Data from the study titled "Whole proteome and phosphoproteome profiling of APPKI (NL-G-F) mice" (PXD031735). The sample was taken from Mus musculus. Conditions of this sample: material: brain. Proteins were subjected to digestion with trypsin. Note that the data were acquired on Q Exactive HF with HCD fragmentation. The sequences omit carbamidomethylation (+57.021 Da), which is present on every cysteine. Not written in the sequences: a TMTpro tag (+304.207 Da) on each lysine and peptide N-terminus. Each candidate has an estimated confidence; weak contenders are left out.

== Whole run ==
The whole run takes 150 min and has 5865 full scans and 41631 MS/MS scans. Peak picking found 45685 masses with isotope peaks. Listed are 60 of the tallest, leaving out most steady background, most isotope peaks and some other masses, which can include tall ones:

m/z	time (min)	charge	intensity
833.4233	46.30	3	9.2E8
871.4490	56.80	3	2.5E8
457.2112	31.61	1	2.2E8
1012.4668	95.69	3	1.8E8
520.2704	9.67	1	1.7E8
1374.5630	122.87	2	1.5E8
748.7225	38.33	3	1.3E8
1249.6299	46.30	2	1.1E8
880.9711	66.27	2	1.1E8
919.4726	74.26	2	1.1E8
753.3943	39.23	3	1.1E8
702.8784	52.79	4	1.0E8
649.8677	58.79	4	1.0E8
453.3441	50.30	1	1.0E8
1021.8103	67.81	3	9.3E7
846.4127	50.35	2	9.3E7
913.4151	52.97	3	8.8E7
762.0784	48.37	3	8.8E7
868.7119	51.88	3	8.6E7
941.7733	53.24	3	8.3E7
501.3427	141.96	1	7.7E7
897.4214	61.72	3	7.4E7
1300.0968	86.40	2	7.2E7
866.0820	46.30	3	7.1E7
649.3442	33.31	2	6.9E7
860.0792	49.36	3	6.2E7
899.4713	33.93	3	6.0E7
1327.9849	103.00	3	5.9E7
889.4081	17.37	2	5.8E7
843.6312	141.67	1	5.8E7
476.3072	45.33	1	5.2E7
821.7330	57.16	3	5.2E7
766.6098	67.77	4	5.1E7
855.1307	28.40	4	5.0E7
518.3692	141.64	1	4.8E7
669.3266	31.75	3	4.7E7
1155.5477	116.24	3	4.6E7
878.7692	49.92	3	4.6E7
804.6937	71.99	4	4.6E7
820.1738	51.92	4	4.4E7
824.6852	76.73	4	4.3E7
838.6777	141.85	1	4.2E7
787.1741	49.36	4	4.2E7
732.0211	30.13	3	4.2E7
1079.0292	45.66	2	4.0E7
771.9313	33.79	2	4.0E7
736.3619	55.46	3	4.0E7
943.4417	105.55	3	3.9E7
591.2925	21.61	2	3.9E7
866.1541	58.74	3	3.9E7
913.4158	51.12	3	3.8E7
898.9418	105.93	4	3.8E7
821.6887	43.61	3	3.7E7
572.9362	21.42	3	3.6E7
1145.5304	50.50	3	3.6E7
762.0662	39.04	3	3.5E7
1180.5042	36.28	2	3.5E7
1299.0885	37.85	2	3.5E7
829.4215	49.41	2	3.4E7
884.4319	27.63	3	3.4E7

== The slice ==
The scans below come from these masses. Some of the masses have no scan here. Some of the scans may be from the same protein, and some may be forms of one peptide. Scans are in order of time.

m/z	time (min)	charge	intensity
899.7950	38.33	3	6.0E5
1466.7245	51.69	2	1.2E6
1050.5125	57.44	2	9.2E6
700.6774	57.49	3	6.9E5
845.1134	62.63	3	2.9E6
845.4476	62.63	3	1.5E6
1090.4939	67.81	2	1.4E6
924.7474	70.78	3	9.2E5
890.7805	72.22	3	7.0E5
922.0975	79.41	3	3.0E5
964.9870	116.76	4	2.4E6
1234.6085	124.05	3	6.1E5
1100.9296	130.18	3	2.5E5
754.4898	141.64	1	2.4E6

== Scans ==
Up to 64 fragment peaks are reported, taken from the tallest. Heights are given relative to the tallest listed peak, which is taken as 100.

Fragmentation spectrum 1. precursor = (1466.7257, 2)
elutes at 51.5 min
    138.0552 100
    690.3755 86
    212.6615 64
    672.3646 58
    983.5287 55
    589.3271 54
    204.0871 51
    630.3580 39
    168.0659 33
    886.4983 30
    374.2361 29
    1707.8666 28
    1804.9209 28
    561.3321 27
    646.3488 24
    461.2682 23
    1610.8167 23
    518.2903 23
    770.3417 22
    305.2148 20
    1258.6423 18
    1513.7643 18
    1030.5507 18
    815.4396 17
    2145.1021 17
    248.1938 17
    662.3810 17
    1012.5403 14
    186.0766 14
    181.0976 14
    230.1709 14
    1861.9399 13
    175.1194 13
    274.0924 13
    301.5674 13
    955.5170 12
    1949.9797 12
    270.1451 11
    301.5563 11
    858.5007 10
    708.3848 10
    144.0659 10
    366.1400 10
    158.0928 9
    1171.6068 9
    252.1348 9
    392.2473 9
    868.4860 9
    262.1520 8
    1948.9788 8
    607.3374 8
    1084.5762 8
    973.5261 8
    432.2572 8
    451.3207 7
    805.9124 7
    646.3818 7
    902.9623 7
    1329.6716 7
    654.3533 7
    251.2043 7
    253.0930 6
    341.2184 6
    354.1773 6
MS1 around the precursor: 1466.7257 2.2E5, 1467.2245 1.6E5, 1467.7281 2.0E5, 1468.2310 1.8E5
Proposed peptides:
  SS(+79.97)GATPVSGPPPPSASSTPAGQPTAVSR | 80%
  S(+79.97)SGATPVSGPPPPSASSTPAGQPTAVSR | 15%
Protein: SRC kinase signaling inhibitor 1 (Srcin1, Q9QWI6)
What each peak is (top candidate):
158.09,y(1)-NH3+
175.12,y(1)+
252.13,internal-GPP
262.15,y(2)+
270.15,internal-ATP
305.21,cleaved tag
354.18,internal-PAGQ
392.25,b(1)+
432.26,y(4)+
461.27,b(2)-H3PO4+
518.29,b(3)-H3PO4+
589.33,b(4)-H3PO4+
630.36,y(6)+
690.38,b(5)-H3PO4+
770.34,b(5)-H2O+
805.91,y(17)++
815.44,y(8)+
886.50,b(7)-H3PO4+
902.96,y(19)++
973.53,b(8)-H3PO4+
983.53,y(10)+
1030.55,b(9)-H3PO4+
1084.58,y(11)+
1171.61,y(12)+
1258.64,y(13)+
1329.67,y(14)+
1513.76,y(16)+
1610.82,y(17)+
1707.87,y(18)+
1804.92,y(19)+
1861.94,y(20)+
1948.98,y(21)+
1949.98,y(21)+ 13C
2145.10,y(23)+

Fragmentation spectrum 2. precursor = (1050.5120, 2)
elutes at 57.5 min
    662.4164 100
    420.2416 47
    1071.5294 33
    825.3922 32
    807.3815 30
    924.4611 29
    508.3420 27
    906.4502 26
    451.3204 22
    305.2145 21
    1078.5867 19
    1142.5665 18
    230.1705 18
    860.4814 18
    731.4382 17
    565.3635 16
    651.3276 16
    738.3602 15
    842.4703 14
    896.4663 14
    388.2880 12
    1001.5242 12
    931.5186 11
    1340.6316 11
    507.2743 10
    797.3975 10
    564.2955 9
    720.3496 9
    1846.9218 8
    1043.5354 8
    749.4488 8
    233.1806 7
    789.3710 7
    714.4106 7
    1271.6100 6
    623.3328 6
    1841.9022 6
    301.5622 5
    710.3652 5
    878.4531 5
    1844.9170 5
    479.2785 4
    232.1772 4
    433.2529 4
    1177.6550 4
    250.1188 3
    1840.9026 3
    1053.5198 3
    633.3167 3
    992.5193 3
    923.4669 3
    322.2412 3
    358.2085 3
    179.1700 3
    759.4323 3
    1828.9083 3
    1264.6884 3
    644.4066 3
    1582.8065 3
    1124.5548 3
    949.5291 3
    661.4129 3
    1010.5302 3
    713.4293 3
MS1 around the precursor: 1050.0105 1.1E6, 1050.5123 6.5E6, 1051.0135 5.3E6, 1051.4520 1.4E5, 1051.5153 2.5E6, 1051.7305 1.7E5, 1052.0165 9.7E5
Proposed peptides:
  DSGSSSVFAES(+79.97)PGGK | 99%
Protein: SRC kinase signaling inhibitor 1 (Srcin1, Q9QWI6)
What each peak is:
305.21,cleaved tag
420.24,b(1)+
451.32,y(1)+
479.28,a(2)+
507.27,b(2)+
508.34,y(2)+
564.30,b(3)+
565.36,y(3)+
623.33,a(4)+
633.32,b(4)-H2O+
644.41,y(4)-H2O+
651.33,b(4)+
662.42,y(4)+
710.37,a(5)+
720.35,b(5)-H2O+
731.44,y(5)-H3PO4+
738.36,b(5)+
797.40,a(6)+
807.38,b(6)-H2O+
825.39,b(6)+
860.48,y(6)-H3PO4+
896.47,a(7)+
906.45,b(7)-H2O+
924.46,b(7)+
931.52,y(7)-H3PO4+
1001.52,p-H3PO4++
1043.54,a(8)+
1053.52,b(8)-H2O+
1071.53,b(8)+
1078.59,y(8)-H3PO4+
1124.55,b(9)-H2O+
1142.57,b(9)+
1177.66,y(9)-H3PO4+
1264.69,y(10)-H3PO4+
1271.61,b(10)+
1340.63,b(11)-H3PO4+
1582.81,y(14)-H3PO4+

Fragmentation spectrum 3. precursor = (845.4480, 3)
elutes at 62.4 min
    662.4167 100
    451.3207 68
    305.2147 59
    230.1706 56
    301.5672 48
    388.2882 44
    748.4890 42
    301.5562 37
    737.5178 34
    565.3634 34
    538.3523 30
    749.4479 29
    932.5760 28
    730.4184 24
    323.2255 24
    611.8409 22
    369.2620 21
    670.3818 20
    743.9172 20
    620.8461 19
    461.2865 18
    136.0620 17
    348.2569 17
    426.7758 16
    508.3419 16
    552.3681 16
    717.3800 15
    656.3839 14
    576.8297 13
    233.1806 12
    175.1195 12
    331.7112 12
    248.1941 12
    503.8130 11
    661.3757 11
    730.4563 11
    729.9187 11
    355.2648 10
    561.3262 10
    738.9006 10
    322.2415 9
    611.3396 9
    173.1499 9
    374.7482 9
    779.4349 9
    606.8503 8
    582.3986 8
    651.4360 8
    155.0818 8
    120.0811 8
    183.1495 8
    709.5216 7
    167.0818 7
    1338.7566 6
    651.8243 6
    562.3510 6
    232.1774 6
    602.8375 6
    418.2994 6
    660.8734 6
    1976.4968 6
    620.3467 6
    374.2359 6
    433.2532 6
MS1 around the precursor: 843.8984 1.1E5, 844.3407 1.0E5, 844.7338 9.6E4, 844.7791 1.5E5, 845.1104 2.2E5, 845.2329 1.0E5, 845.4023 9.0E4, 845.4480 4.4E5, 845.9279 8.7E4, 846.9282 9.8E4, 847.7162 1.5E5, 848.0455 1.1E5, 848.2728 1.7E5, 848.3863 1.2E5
Proposed peptides:
  KDS(+79.97)GSSSVFAESPGGK with an M+2 precursor | 80%
  KDSGSS(+79.97)SVFAESPGGK with an M+2 precursor | 10%
  KDSGS(+79.97)SSVFAESPGGK with an M+2 precursor | 5%
Protein: SRC kinase signaling inhibitor 1 (Srcin1, Q9QWI6)
What each peak is (top candidate):
120.08,imm(F)
305.21,cleaved tag
331.71,y(4)++
369.26,b(1)++
426.78,b(2)++
451.32,y(1)+
461.29,b(3)-H3PO4++
508.34,y(2)+
565.36,y(3)+
576.83,b(6)-H3PO4++
620.35,b(7)-H3PO4++
620.85,b(7)-H3PO4++ 13C
662.42,y(4)+
709.52,a(1)+
737.52,b(1)+
749.45,y(5)+
1338.76,b(8)-H3PO4+

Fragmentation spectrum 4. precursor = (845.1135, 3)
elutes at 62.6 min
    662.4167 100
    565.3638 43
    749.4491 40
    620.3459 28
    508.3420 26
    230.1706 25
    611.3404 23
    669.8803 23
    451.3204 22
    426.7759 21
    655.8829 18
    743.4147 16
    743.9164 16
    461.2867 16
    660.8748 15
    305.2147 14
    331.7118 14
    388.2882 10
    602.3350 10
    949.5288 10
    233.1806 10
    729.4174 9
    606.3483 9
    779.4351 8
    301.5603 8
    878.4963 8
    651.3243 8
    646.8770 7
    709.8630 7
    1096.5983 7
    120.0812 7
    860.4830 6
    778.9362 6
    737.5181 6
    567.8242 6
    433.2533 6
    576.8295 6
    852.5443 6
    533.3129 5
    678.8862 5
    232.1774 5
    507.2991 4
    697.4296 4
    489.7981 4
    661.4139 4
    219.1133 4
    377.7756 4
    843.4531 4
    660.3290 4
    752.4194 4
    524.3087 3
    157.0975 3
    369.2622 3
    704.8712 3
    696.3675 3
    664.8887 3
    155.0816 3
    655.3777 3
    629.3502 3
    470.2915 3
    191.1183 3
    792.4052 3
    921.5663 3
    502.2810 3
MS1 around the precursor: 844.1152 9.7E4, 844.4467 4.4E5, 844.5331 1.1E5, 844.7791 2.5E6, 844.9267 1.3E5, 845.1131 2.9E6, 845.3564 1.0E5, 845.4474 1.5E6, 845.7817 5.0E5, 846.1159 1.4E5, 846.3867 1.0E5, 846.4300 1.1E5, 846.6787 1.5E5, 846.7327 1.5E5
Proposed peptides:
  KDS(+79.97)GSSSVFAESPGGK with an M+1 precursor | 95%
Protein: SRC kinase signaling inhibitor 1 (Srcin1, Q9QWI6)
What each peak is:
120.08,imm(F)
155.08,internal-PG
191.12,internal-FA-CO
219.11,internal-FA
305.21,cleaved tag
331.71,y(4)++
369.26,b(1)++
426.78,b(2)++
451.32,y(1)+
461.29,b(3)-H3PO4++
489.80,b(4)-H3PO4++
508.34,y(2)+
533.31,b(5)-H3PO4++
565.36,y(3)+
576.83,b(6)-H3PO4++
620.35,b(7)-H3PO4++
660.33,b(7)-H2O++
662.42,y(4)+
669.88,b(8)-H3PO4++
709.86,b(8)-H2O++
737.52,b(1)+
743.41,b(9)-H3PO4++
743.92,b(9)-H3PO4++ 13C
749.45,y(5)+
778.94,b(10)-H3PO4++
779.44,b(10)-H3PO4++ 13C
792.41,b(9)++
843.45,b(11)-H3PO4++
852.54,b(2)+
860.48,y(6)-H2O+
878.50,y(6)+
921.57,b(3)-H3PO4+
949.53,y(7)+
1096.60,y(8)+

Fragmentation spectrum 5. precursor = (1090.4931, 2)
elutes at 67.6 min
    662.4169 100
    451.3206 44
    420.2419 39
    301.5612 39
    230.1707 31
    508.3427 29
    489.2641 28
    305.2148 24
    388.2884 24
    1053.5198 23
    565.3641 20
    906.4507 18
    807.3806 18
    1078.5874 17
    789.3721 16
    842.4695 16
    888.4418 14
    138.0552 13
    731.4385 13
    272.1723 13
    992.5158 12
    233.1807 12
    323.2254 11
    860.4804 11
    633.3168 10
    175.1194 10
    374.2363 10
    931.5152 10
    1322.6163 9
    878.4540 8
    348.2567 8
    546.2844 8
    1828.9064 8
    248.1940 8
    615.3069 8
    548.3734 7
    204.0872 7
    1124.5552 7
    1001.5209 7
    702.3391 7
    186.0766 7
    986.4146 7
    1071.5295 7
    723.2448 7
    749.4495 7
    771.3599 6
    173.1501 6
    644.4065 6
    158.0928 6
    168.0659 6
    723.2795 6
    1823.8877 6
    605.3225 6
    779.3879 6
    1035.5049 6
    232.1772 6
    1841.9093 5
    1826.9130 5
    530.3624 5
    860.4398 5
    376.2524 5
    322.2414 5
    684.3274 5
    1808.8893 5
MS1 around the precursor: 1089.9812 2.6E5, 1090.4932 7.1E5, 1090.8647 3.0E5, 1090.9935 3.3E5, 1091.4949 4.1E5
Against scan 2, the neutral mass is about 79.96 Da heavier. Shared peaks include scan 2's b(1)+, y(1)+, y(2)+, y(3)+ and y(4)+.
Proposed peptides:
  DS(+79.97)GSSSVFAES(+79.97)PGGK | 75%
  DSGS(+79.97)SSVFAES(+79.97)PGGK | 15%
  DSGSS(+79.97)SVFAES(+79.97)PGGK | 5%
Protein: SRC kinase signaling inhibitor 1 (Srcin1, Q9QWI6)
What each peak is (top candidate):
305.21,cleaved tag
420.24,b(1)+
451.32,y(1)+
489.26,b(2)-H3PO4+
508.34,y(2)+
546.28,b(3)-H3PO4+
565.36,y(3)+
633.32,b(4)-H3PO4+
644.41,y(4)-H2O+
662.42,y(4)+
731.44,y(5)-H3PO4+
807.38,b(6)-H3PO4+
860.48,y(6)-H3PO4+
906.45,b(7)-H3PO4+
931.52,y(7)-H3PO4+
986.41,b(7)-H2O+
1053.52,b(8)-H3PO4+
1078.59,y(8)-H3PO4+
1124.56,b(9)-H3PO4+

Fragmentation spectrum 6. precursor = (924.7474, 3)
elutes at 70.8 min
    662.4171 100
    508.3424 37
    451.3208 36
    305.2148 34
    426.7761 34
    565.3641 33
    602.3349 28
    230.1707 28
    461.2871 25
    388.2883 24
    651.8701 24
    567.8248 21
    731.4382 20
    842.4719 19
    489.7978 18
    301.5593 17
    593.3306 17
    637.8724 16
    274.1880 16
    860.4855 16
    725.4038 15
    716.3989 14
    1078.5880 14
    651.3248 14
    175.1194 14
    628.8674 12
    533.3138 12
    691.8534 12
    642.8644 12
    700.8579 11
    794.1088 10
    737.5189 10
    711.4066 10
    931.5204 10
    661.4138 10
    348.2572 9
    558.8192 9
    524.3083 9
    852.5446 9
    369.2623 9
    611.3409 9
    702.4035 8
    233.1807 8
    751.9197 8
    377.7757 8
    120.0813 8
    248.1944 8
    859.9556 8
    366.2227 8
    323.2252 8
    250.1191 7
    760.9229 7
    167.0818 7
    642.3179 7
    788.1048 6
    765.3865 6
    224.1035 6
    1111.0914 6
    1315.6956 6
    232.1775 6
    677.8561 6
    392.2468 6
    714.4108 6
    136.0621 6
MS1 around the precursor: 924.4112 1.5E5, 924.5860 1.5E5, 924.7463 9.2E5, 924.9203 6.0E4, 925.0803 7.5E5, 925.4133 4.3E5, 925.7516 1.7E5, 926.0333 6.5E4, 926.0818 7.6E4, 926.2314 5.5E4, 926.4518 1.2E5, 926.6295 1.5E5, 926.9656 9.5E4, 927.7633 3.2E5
Compared with scan 2, this peptide measures about 672.21 Da heavier. The peaks in common include that scan's y(1)+, y(2)+, y(3)+ and y(4)+.
Proposed peptides:
  KDS(+79.97)GSS(+79.97)S(+79.97)VFAES(+79.97)PGGK | 85%
  KDS(+79.97)GS(+79.97)SS(+79.97)VFAES(+79.97)PGGK | 5%
  KDS(+79.97)GS(+79.97)S(+79.97)SVFAES(+79.97)PGGK | 5%
Protein: SRC kinase signaling inhibitor 1 (Srcin1, Q9QWI6)
What each peak is (top candidate):
120.08,imm(F)
305.21,cleaved tag
366.22,y(5)-H3PO4++
369.26,b(1)++
426.78,b(2)++
451.32,y(1)+
461.29,b(3)-H3PO4++
489.80,b(4)-H3PO4++
508.34,y(2)+
533.31,b(5)-H3PO4++
565.36,y(3)+
662.42,y(4)+
731.44,y(5)-H3PO4+
737.52,b(1)+
852.54,b(2)+
860.49,y(6)-H3PO4+
931.52,y(7)-H3PO4+
1078.59,y(8)-H3PO4+

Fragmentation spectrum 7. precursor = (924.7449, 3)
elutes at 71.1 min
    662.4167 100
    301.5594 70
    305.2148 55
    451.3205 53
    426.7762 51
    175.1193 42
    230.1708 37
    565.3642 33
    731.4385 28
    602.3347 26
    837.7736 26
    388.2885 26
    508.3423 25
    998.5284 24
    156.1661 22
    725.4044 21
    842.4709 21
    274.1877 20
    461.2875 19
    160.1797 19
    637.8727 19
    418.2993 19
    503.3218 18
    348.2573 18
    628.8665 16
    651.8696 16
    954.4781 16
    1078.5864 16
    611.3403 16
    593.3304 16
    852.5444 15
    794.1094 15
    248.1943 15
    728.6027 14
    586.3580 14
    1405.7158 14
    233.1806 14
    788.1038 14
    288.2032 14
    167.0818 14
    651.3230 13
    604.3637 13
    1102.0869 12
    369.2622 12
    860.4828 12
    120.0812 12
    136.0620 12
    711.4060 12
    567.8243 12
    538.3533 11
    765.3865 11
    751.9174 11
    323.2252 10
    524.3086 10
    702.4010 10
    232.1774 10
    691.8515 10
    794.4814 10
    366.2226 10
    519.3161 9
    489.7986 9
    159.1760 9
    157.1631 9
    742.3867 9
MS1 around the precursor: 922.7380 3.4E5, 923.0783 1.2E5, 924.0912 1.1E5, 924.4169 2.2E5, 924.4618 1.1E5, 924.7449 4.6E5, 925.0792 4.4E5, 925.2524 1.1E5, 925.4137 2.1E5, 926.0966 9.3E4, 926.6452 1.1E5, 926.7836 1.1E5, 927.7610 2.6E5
Proposed peptides:
  KDS(+79.97)GSS(+79.97)S(+79.97)VFAES(+79.97)PGGK | 45%
  KDS(+79.97)GS(+79.97)SS(+79.97)VFAES(+79.97)PGGK | 25%
  KDS(+79.97)GS(+79.97)S(+79.97)SVFAES(+79.97)PGGK | 25%
Protein: SRC kinase signaling inhibitor 1 (Srcin1, Q9QWI6)
What each peak is (top candidate):
120.08,imm(F)
305.21,cleaved tag
366.22,y(5)-H3PO4++
369.26,b(1)++
426.78,b(2)++
451.32,y(1)+
461.29,b(3)-H3PO4++
489.80,b(4)-H3PO4++
508.34,y(2)+
565.36,y(3)+
662.42,y(4)+
731.44,y(5)-H3PO4+
852.54,b(2)+
860.48,y(6)-H3PO4+
1078.59,y(8)-H3PO4+

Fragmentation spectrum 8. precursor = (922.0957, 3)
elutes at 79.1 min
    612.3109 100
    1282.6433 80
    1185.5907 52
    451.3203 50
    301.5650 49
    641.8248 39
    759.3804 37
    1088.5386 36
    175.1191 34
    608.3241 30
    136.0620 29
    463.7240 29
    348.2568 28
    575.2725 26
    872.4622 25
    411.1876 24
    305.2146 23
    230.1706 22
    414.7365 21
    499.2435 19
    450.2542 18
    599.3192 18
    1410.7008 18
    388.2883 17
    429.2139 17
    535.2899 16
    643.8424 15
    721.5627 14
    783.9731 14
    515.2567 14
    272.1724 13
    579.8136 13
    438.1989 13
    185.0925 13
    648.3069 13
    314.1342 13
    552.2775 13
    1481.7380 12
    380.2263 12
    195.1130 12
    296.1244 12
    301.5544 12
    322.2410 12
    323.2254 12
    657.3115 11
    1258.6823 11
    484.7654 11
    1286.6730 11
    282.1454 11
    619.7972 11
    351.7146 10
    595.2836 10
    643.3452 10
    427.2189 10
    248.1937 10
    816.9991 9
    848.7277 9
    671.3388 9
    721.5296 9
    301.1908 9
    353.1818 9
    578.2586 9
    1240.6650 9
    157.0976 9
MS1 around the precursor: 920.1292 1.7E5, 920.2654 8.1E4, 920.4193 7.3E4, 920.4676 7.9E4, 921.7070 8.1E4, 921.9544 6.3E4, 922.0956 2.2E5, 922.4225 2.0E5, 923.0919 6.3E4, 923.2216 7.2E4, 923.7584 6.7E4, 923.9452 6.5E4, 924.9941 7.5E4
Proposed peptides:
  ARS(+79.97)TGS(+79.97)ASTAGAPPSELFPGPGER | 90%
  ARST(+79.97)GS(+79.97)ASTAGAPPSELFPGPGER | 10%
Protein: SRC kinase signaling inhibitor 1 (Srcin1, Q9QWI6)
What each peak is (top candidate):
157.10,internal-PS-CO
175.12,y(1)+
185.09,internal-PS
195.11,internal-PP
282.15,internal-PPS
296.12,internal-PSE-H2O
301.19,b(3)-H3PO4++
305.21,cleaved tag
314.13,internal-PSE
348.26,a(1)+
351.71,b(4)-H3PO4++
353.18,internal-APPS
380.23,b(5)-H3PO4++
411.19,internal-PPSE
427.22,internal-PSEL
429.21,b(5)++
438.20,internal-PGPGE
463.72,b(6)-H3PO4++
499.24,b(7)-H3PO4++
515.26,y(5)+
595.28,y(6)-NH3+
612.31,y(6)+
641.82,y(12)++
657.31,b(11)-H3PO4++
671.34,internal-PPSELF
759.38,y(7)+
872.46,y(8)+
1088.54,y(10)+
1185.59,y(11)+
1282.64,y(12)+
1410.70,y(14)+
1481.74,y(15)+

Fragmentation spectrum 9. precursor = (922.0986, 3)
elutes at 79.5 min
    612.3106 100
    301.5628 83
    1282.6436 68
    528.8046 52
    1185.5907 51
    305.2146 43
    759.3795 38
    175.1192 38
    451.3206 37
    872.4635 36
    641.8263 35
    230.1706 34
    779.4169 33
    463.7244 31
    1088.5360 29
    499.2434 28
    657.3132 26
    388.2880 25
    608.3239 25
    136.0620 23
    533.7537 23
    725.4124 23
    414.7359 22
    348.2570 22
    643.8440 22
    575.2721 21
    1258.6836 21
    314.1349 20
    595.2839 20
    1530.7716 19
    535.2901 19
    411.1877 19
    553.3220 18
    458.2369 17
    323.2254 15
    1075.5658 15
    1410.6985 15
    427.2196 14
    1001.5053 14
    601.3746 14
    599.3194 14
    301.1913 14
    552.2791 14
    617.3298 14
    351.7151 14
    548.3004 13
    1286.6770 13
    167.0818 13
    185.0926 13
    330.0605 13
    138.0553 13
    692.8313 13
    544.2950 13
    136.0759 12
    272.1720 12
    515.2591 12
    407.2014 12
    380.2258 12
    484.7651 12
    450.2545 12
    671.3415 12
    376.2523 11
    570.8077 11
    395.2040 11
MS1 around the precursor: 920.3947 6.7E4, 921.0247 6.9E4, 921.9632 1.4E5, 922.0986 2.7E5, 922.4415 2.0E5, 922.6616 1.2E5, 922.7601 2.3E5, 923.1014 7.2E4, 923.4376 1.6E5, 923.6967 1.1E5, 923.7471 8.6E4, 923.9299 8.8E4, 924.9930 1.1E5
The same precursor as scan 8 and at about the same time. Shared peaks include that scan's y(6)+, y(7)+, y(8)+, y(10)+, y(11)+, y(12)+, y(12)++ and y(14)+.
Proposed peptides:
  ARS(+79.97)TGS(+79.97)ASTAGAPPSELFPGPGER | 90%
Protein: SRC kinase signaling inhibitor 1 (Srcin1, Q9QWI6)
What each peak is:
167.08,internal-PS-H2O
175.12,y(1)+
185.09,internal-PS
301.19,b(3)-H3PO4++
305.21,cleaved tag
314.13,internal-PSE
348.26,a(1)+
351.72,b(4)-H3PO4++
376.25,b(1)+
380.23,b(5)-H3PO4++
411.19,internal-PPSE
427.22,internal-PSEL
458.24,y(4)+
463.72,b(6)-H3PO4++
499.24,b(7)-H3PO4++
515.26,y(5)+
595.28,y(6)-NH3+
601.37,b(3)-H3PO4+
612.31,y(6)+
641.83,y(12)++
657.31,b(11)-H3PO4++
671.34,internal-PPSELF
692.83,b(12)-H3PO4++
759.38,y(7)+
872.46,y(8)+
1001.51,y(9)+
1088.54,y(10)+
1185.59,y(11)+
1282.64,y(12)+
1410.70,y(14)+

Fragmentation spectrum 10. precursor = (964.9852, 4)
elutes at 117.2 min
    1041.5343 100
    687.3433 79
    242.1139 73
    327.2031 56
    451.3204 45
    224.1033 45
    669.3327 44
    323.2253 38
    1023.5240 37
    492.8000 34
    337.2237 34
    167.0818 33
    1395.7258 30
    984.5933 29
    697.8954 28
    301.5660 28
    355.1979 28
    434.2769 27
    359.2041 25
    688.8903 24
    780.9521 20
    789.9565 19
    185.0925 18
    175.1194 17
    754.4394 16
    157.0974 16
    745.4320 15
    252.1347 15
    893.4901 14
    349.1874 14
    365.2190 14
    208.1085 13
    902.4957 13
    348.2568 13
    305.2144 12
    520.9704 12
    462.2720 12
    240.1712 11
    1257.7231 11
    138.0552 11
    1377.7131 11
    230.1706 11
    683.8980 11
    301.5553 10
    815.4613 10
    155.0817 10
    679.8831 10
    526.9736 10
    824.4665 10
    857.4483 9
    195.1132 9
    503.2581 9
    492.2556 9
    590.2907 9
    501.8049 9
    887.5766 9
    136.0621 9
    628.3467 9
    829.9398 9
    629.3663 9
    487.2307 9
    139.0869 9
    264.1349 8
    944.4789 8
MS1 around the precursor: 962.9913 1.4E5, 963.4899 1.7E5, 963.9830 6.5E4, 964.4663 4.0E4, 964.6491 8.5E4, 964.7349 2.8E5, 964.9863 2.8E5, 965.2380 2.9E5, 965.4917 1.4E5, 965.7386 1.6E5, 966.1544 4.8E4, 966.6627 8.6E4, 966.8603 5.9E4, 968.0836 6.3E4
Proposed peptides:
  RLNNLS(+79.97)PASHLASSS(+79.97)PPPGLPSGLPSGLPSGSPSR with an M+1 precursor | 45%
  RLNNLSPASHLAS(+79.97)SS(+79.97)PPPGLPSGLPSGLPSGSPSR with an M+1 precursor | 20%
  RLNNLS(+79.97)PASHLASS(+79.97)SPPPGLPSGLPSGLPSGSPSR with an M+1 precursor | 10%
  RLNNLSPASHLASS(+79.97)S(+79.97)PPPGLPSGLPSGLPSGSPSR with an M+1 precursor | 5%
  something unlisted | 20%
Protein: SRC kinase signaling inhibitor 1 (Srcin1, Q9QWI6), if the peptide is right
What each peak is (top candidate):
155.08,internal-PG
157.10,internal-PS-CO
167.08,internal-PS-H2O
175.12,y(1)+
185.09,internal-PS
195.11,internal-PP
224.10,internal-PSG-H2O
242.11,internal-PSG
252.13,y(5)++
305.21,cleaved tag
349.19,internal-PPPG
355.20,internal-GLPS
359.20,y(3)+
365.22,internal-PPGL
462.27,internal-PPPGL
492.26,b(10)+++
492.80,b(6)-H3PO4++
503.26,y(5)+
590.29,y(6)+
669.33,y(7)-H2O+
687.34,y(7)+
688.89,b(10)-H3PO4++
745.43,b(11)-H3PO4++
780.95,b(12)-H3PO4++
824.47,b(13)-H3PO4++
829.94,b(12)++
857.45,y(9)+
944.48,y(10)+
984.59,b(6)-H3PO4+
1023.52,y(11)-H2O+
1041.53,y(11)+
1377.71,y(15)-H2O+
1395.73,y(15)+

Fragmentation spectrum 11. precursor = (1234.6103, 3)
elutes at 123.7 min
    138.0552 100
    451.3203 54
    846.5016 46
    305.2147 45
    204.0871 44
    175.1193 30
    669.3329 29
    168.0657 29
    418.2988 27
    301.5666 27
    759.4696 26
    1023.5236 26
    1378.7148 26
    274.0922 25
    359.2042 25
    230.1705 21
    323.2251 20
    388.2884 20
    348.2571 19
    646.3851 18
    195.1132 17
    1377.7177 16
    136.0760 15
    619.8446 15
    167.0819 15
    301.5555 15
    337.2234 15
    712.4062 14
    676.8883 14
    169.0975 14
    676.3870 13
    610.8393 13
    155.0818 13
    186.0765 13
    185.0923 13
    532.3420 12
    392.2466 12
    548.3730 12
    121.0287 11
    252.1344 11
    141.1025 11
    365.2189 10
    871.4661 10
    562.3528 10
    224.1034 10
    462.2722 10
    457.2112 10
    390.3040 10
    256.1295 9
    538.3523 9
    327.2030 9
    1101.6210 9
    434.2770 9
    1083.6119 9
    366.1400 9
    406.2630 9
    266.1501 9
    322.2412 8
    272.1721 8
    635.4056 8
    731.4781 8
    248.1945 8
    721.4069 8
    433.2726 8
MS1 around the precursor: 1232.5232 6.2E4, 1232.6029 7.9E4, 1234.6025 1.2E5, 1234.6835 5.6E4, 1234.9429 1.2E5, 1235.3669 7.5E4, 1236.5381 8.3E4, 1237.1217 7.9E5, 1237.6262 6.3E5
Proposed peptides:
  LNNLSPASHLASSS(+79.97)PPPGLPSGLPSGLPSGS(+79.97)PSR with an M+2 precursor | 45%
  LNNLSPASHLASS(+79.97)SPPPGLPSGLPSGLPSGS(+79.97)PSR with an M+2 precursor | 15%
  LNNLSPASHLAS(+79.97)SSPPPGLPSGLPSGLPSGS(+79.97)PSR with an M+2 precursor | 10%
  LNNLSPASHLASSS(+79.97)PPPGLPSGLPSGLPS(+79.97)GSPSR with an M+2 precursor | 10%
  something unlisted | 20%
Protein: SRC kinase signaling inhibitor 1 (Srcin1, Q9QWI6), if the peptide is right
What each peak is (top candidate):
175.12,y(1)+
252.13,internal-PPG
256.13,internal-SPA
305.21,cleaved tag
359.20,y(3)+
365.22,internal-PPGL
390.30,a(1)+
418.30,b(1)+
462.27,internal-PPPGL
532.34,b(2)+
610.84,b(9)-H2O++
619.84,b(9)++
646.39,b(3)+
669.33,y(7)-H3PO4+
676.39,b(10)++
676.89,b(10)++ 13C
731.48,a(4)+
759.47,b(4)+
846.50,b(5)+
871.47,y(19)-H3PO4++
1023.52,y(11)-H3PO4+
1083.61,b(8)-H2O+
1101.62,b(8)+
1377.72,y(15)-H3PO4+
1378.71,y(15)-H3PO4+ 13C

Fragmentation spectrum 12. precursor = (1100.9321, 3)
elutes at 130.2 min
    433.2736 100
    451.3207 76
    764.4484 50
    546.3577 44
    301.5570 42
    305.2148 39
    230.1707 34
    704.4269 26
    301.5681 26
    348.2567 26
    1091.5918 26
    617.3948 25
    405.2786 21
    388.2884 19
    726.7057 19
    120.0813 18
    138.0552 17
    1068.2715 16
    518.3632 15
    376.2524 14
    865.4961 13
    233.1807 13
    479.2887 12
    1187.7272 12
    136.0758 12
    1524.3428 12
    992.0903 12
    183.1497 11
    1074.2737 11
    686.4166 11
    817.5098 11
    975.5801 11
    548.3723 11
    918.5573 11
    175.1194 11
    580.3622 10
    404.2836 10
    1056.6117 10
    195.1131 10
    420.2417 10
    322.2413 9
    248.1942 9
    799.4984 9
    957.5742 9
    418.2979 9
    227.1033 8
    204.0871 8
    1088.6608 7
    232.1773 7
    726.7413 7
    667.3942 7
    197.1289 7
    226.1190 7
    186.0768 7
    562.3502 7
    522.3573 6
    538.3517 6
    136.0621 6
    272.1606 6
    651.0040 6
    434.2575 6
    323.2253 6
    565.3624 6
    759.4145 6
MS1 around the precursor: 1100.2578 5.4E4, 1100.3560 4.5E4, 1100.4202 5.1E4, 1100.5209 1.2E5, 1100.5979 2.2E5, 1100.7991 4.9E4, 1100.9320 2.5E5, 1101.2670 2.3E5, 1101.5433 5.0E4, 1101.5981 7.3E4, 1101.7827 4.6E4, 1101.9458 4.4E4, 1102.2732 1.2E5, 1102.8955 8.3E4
Proposed peptides:
  QIASLTGLVQS(+79.97)ALLRGSEPETPSEK with an M+1 precursor | 65%
  QIASLTGLVQSALLRGS(+79.97)EPETPSEK with an M+1 precursor | 30%
Protein: SRC kinase signaling inhibitor 1 (Srcin1, Q9QWI6)
What each peak is (top candidate):
227.10,internal-EP
272.16,internal-IAS
305.21,cleaved tag
405.28,a(1)+
433.27,b(1)+
451.32,y(1)+
518.36,a(2)+
546.36,b(2)+
562.35,y(2)-H2O+
580.36,y(2)+
617.39,b(3)+
667.39,y(3)+
686.42,b(4)-H2O+
704.43,b(4)+
764.45,y(4)+
799.50,b(5)-H2O+
817.51,b(5)+
865.50,y(5)+
918.56,b(6)+
957.57,b(7)-H2O+
975.58,b(7)+
1088.66,b(8)+
1091.59,y(7)+
1187.73,b(9)+

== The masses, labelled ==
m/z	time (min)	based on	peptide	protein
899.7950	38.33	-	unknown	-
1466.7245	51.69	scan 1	SS(+79.97)GATPVSGPPPPSASSTPAGQPTAVSR (site uncertain)	Srcin1
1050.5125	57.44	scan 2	DSGSSSVFAES(+79.97)PGGK	Srcin1
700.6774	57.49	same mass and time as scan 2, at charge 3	DSGSSSVFAES(+79.97)PGGK	Srcin1
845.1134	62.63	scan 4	KDS(+79.97)GSSSVFAESPGGK with an M+1 precursor	Srcin1
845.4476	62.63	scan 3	KDS(+79.97)GSSSVFAESPGGK with an M+2 precursor (site uncertain)	Srcin1
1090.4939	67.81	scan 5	DS(+79.97)GSSSVFAES(+79.97)PGGK (site uncertain)	Srcin1
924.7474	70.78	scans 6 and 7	KDS(+79.97)GSS(+79.97)S(+79.97)VFAES(+79.97)PGGK (site uncertain)	Srcin1
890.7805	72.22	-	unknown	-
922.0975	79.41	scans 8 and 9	ARS(+79.97)TGS(+79.97)ASTAGAPPSELFPGPGER	Srcin1
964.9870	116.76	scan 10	RLNNLS(+79.97)PASHLASSS(+79.97)PPPGLPSGLPSGLPSGSPSR with an M+1 precursor (only a guess)	Srcin1, if the peptide is right
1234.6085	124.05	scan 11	LNNLSPASHLASSS(+79.97)PPPGLPSGLPSGLPSGS(+79.97)PSR with an M+2 precursor (only a guess)	Srcin1, if the peptide is right
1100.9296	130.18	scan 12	QIASLTGLVQS(+79.97)ALLRGSEPETPSEK with an M+1 precursor (site uncertain)	Srcin1
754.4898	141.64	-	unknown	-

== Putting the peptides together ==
- Scans 1, 2, 3, 4, 5, 6, 7, 8, 9 and 12: 5 peptides of SRC kinase signaling inhibitor 1 (Srcin1, Q9QWI6). These scans cover residues 577-616, 642-666 and 687-714 of its 1250 residues. Scans 10 and 11 may belong here too.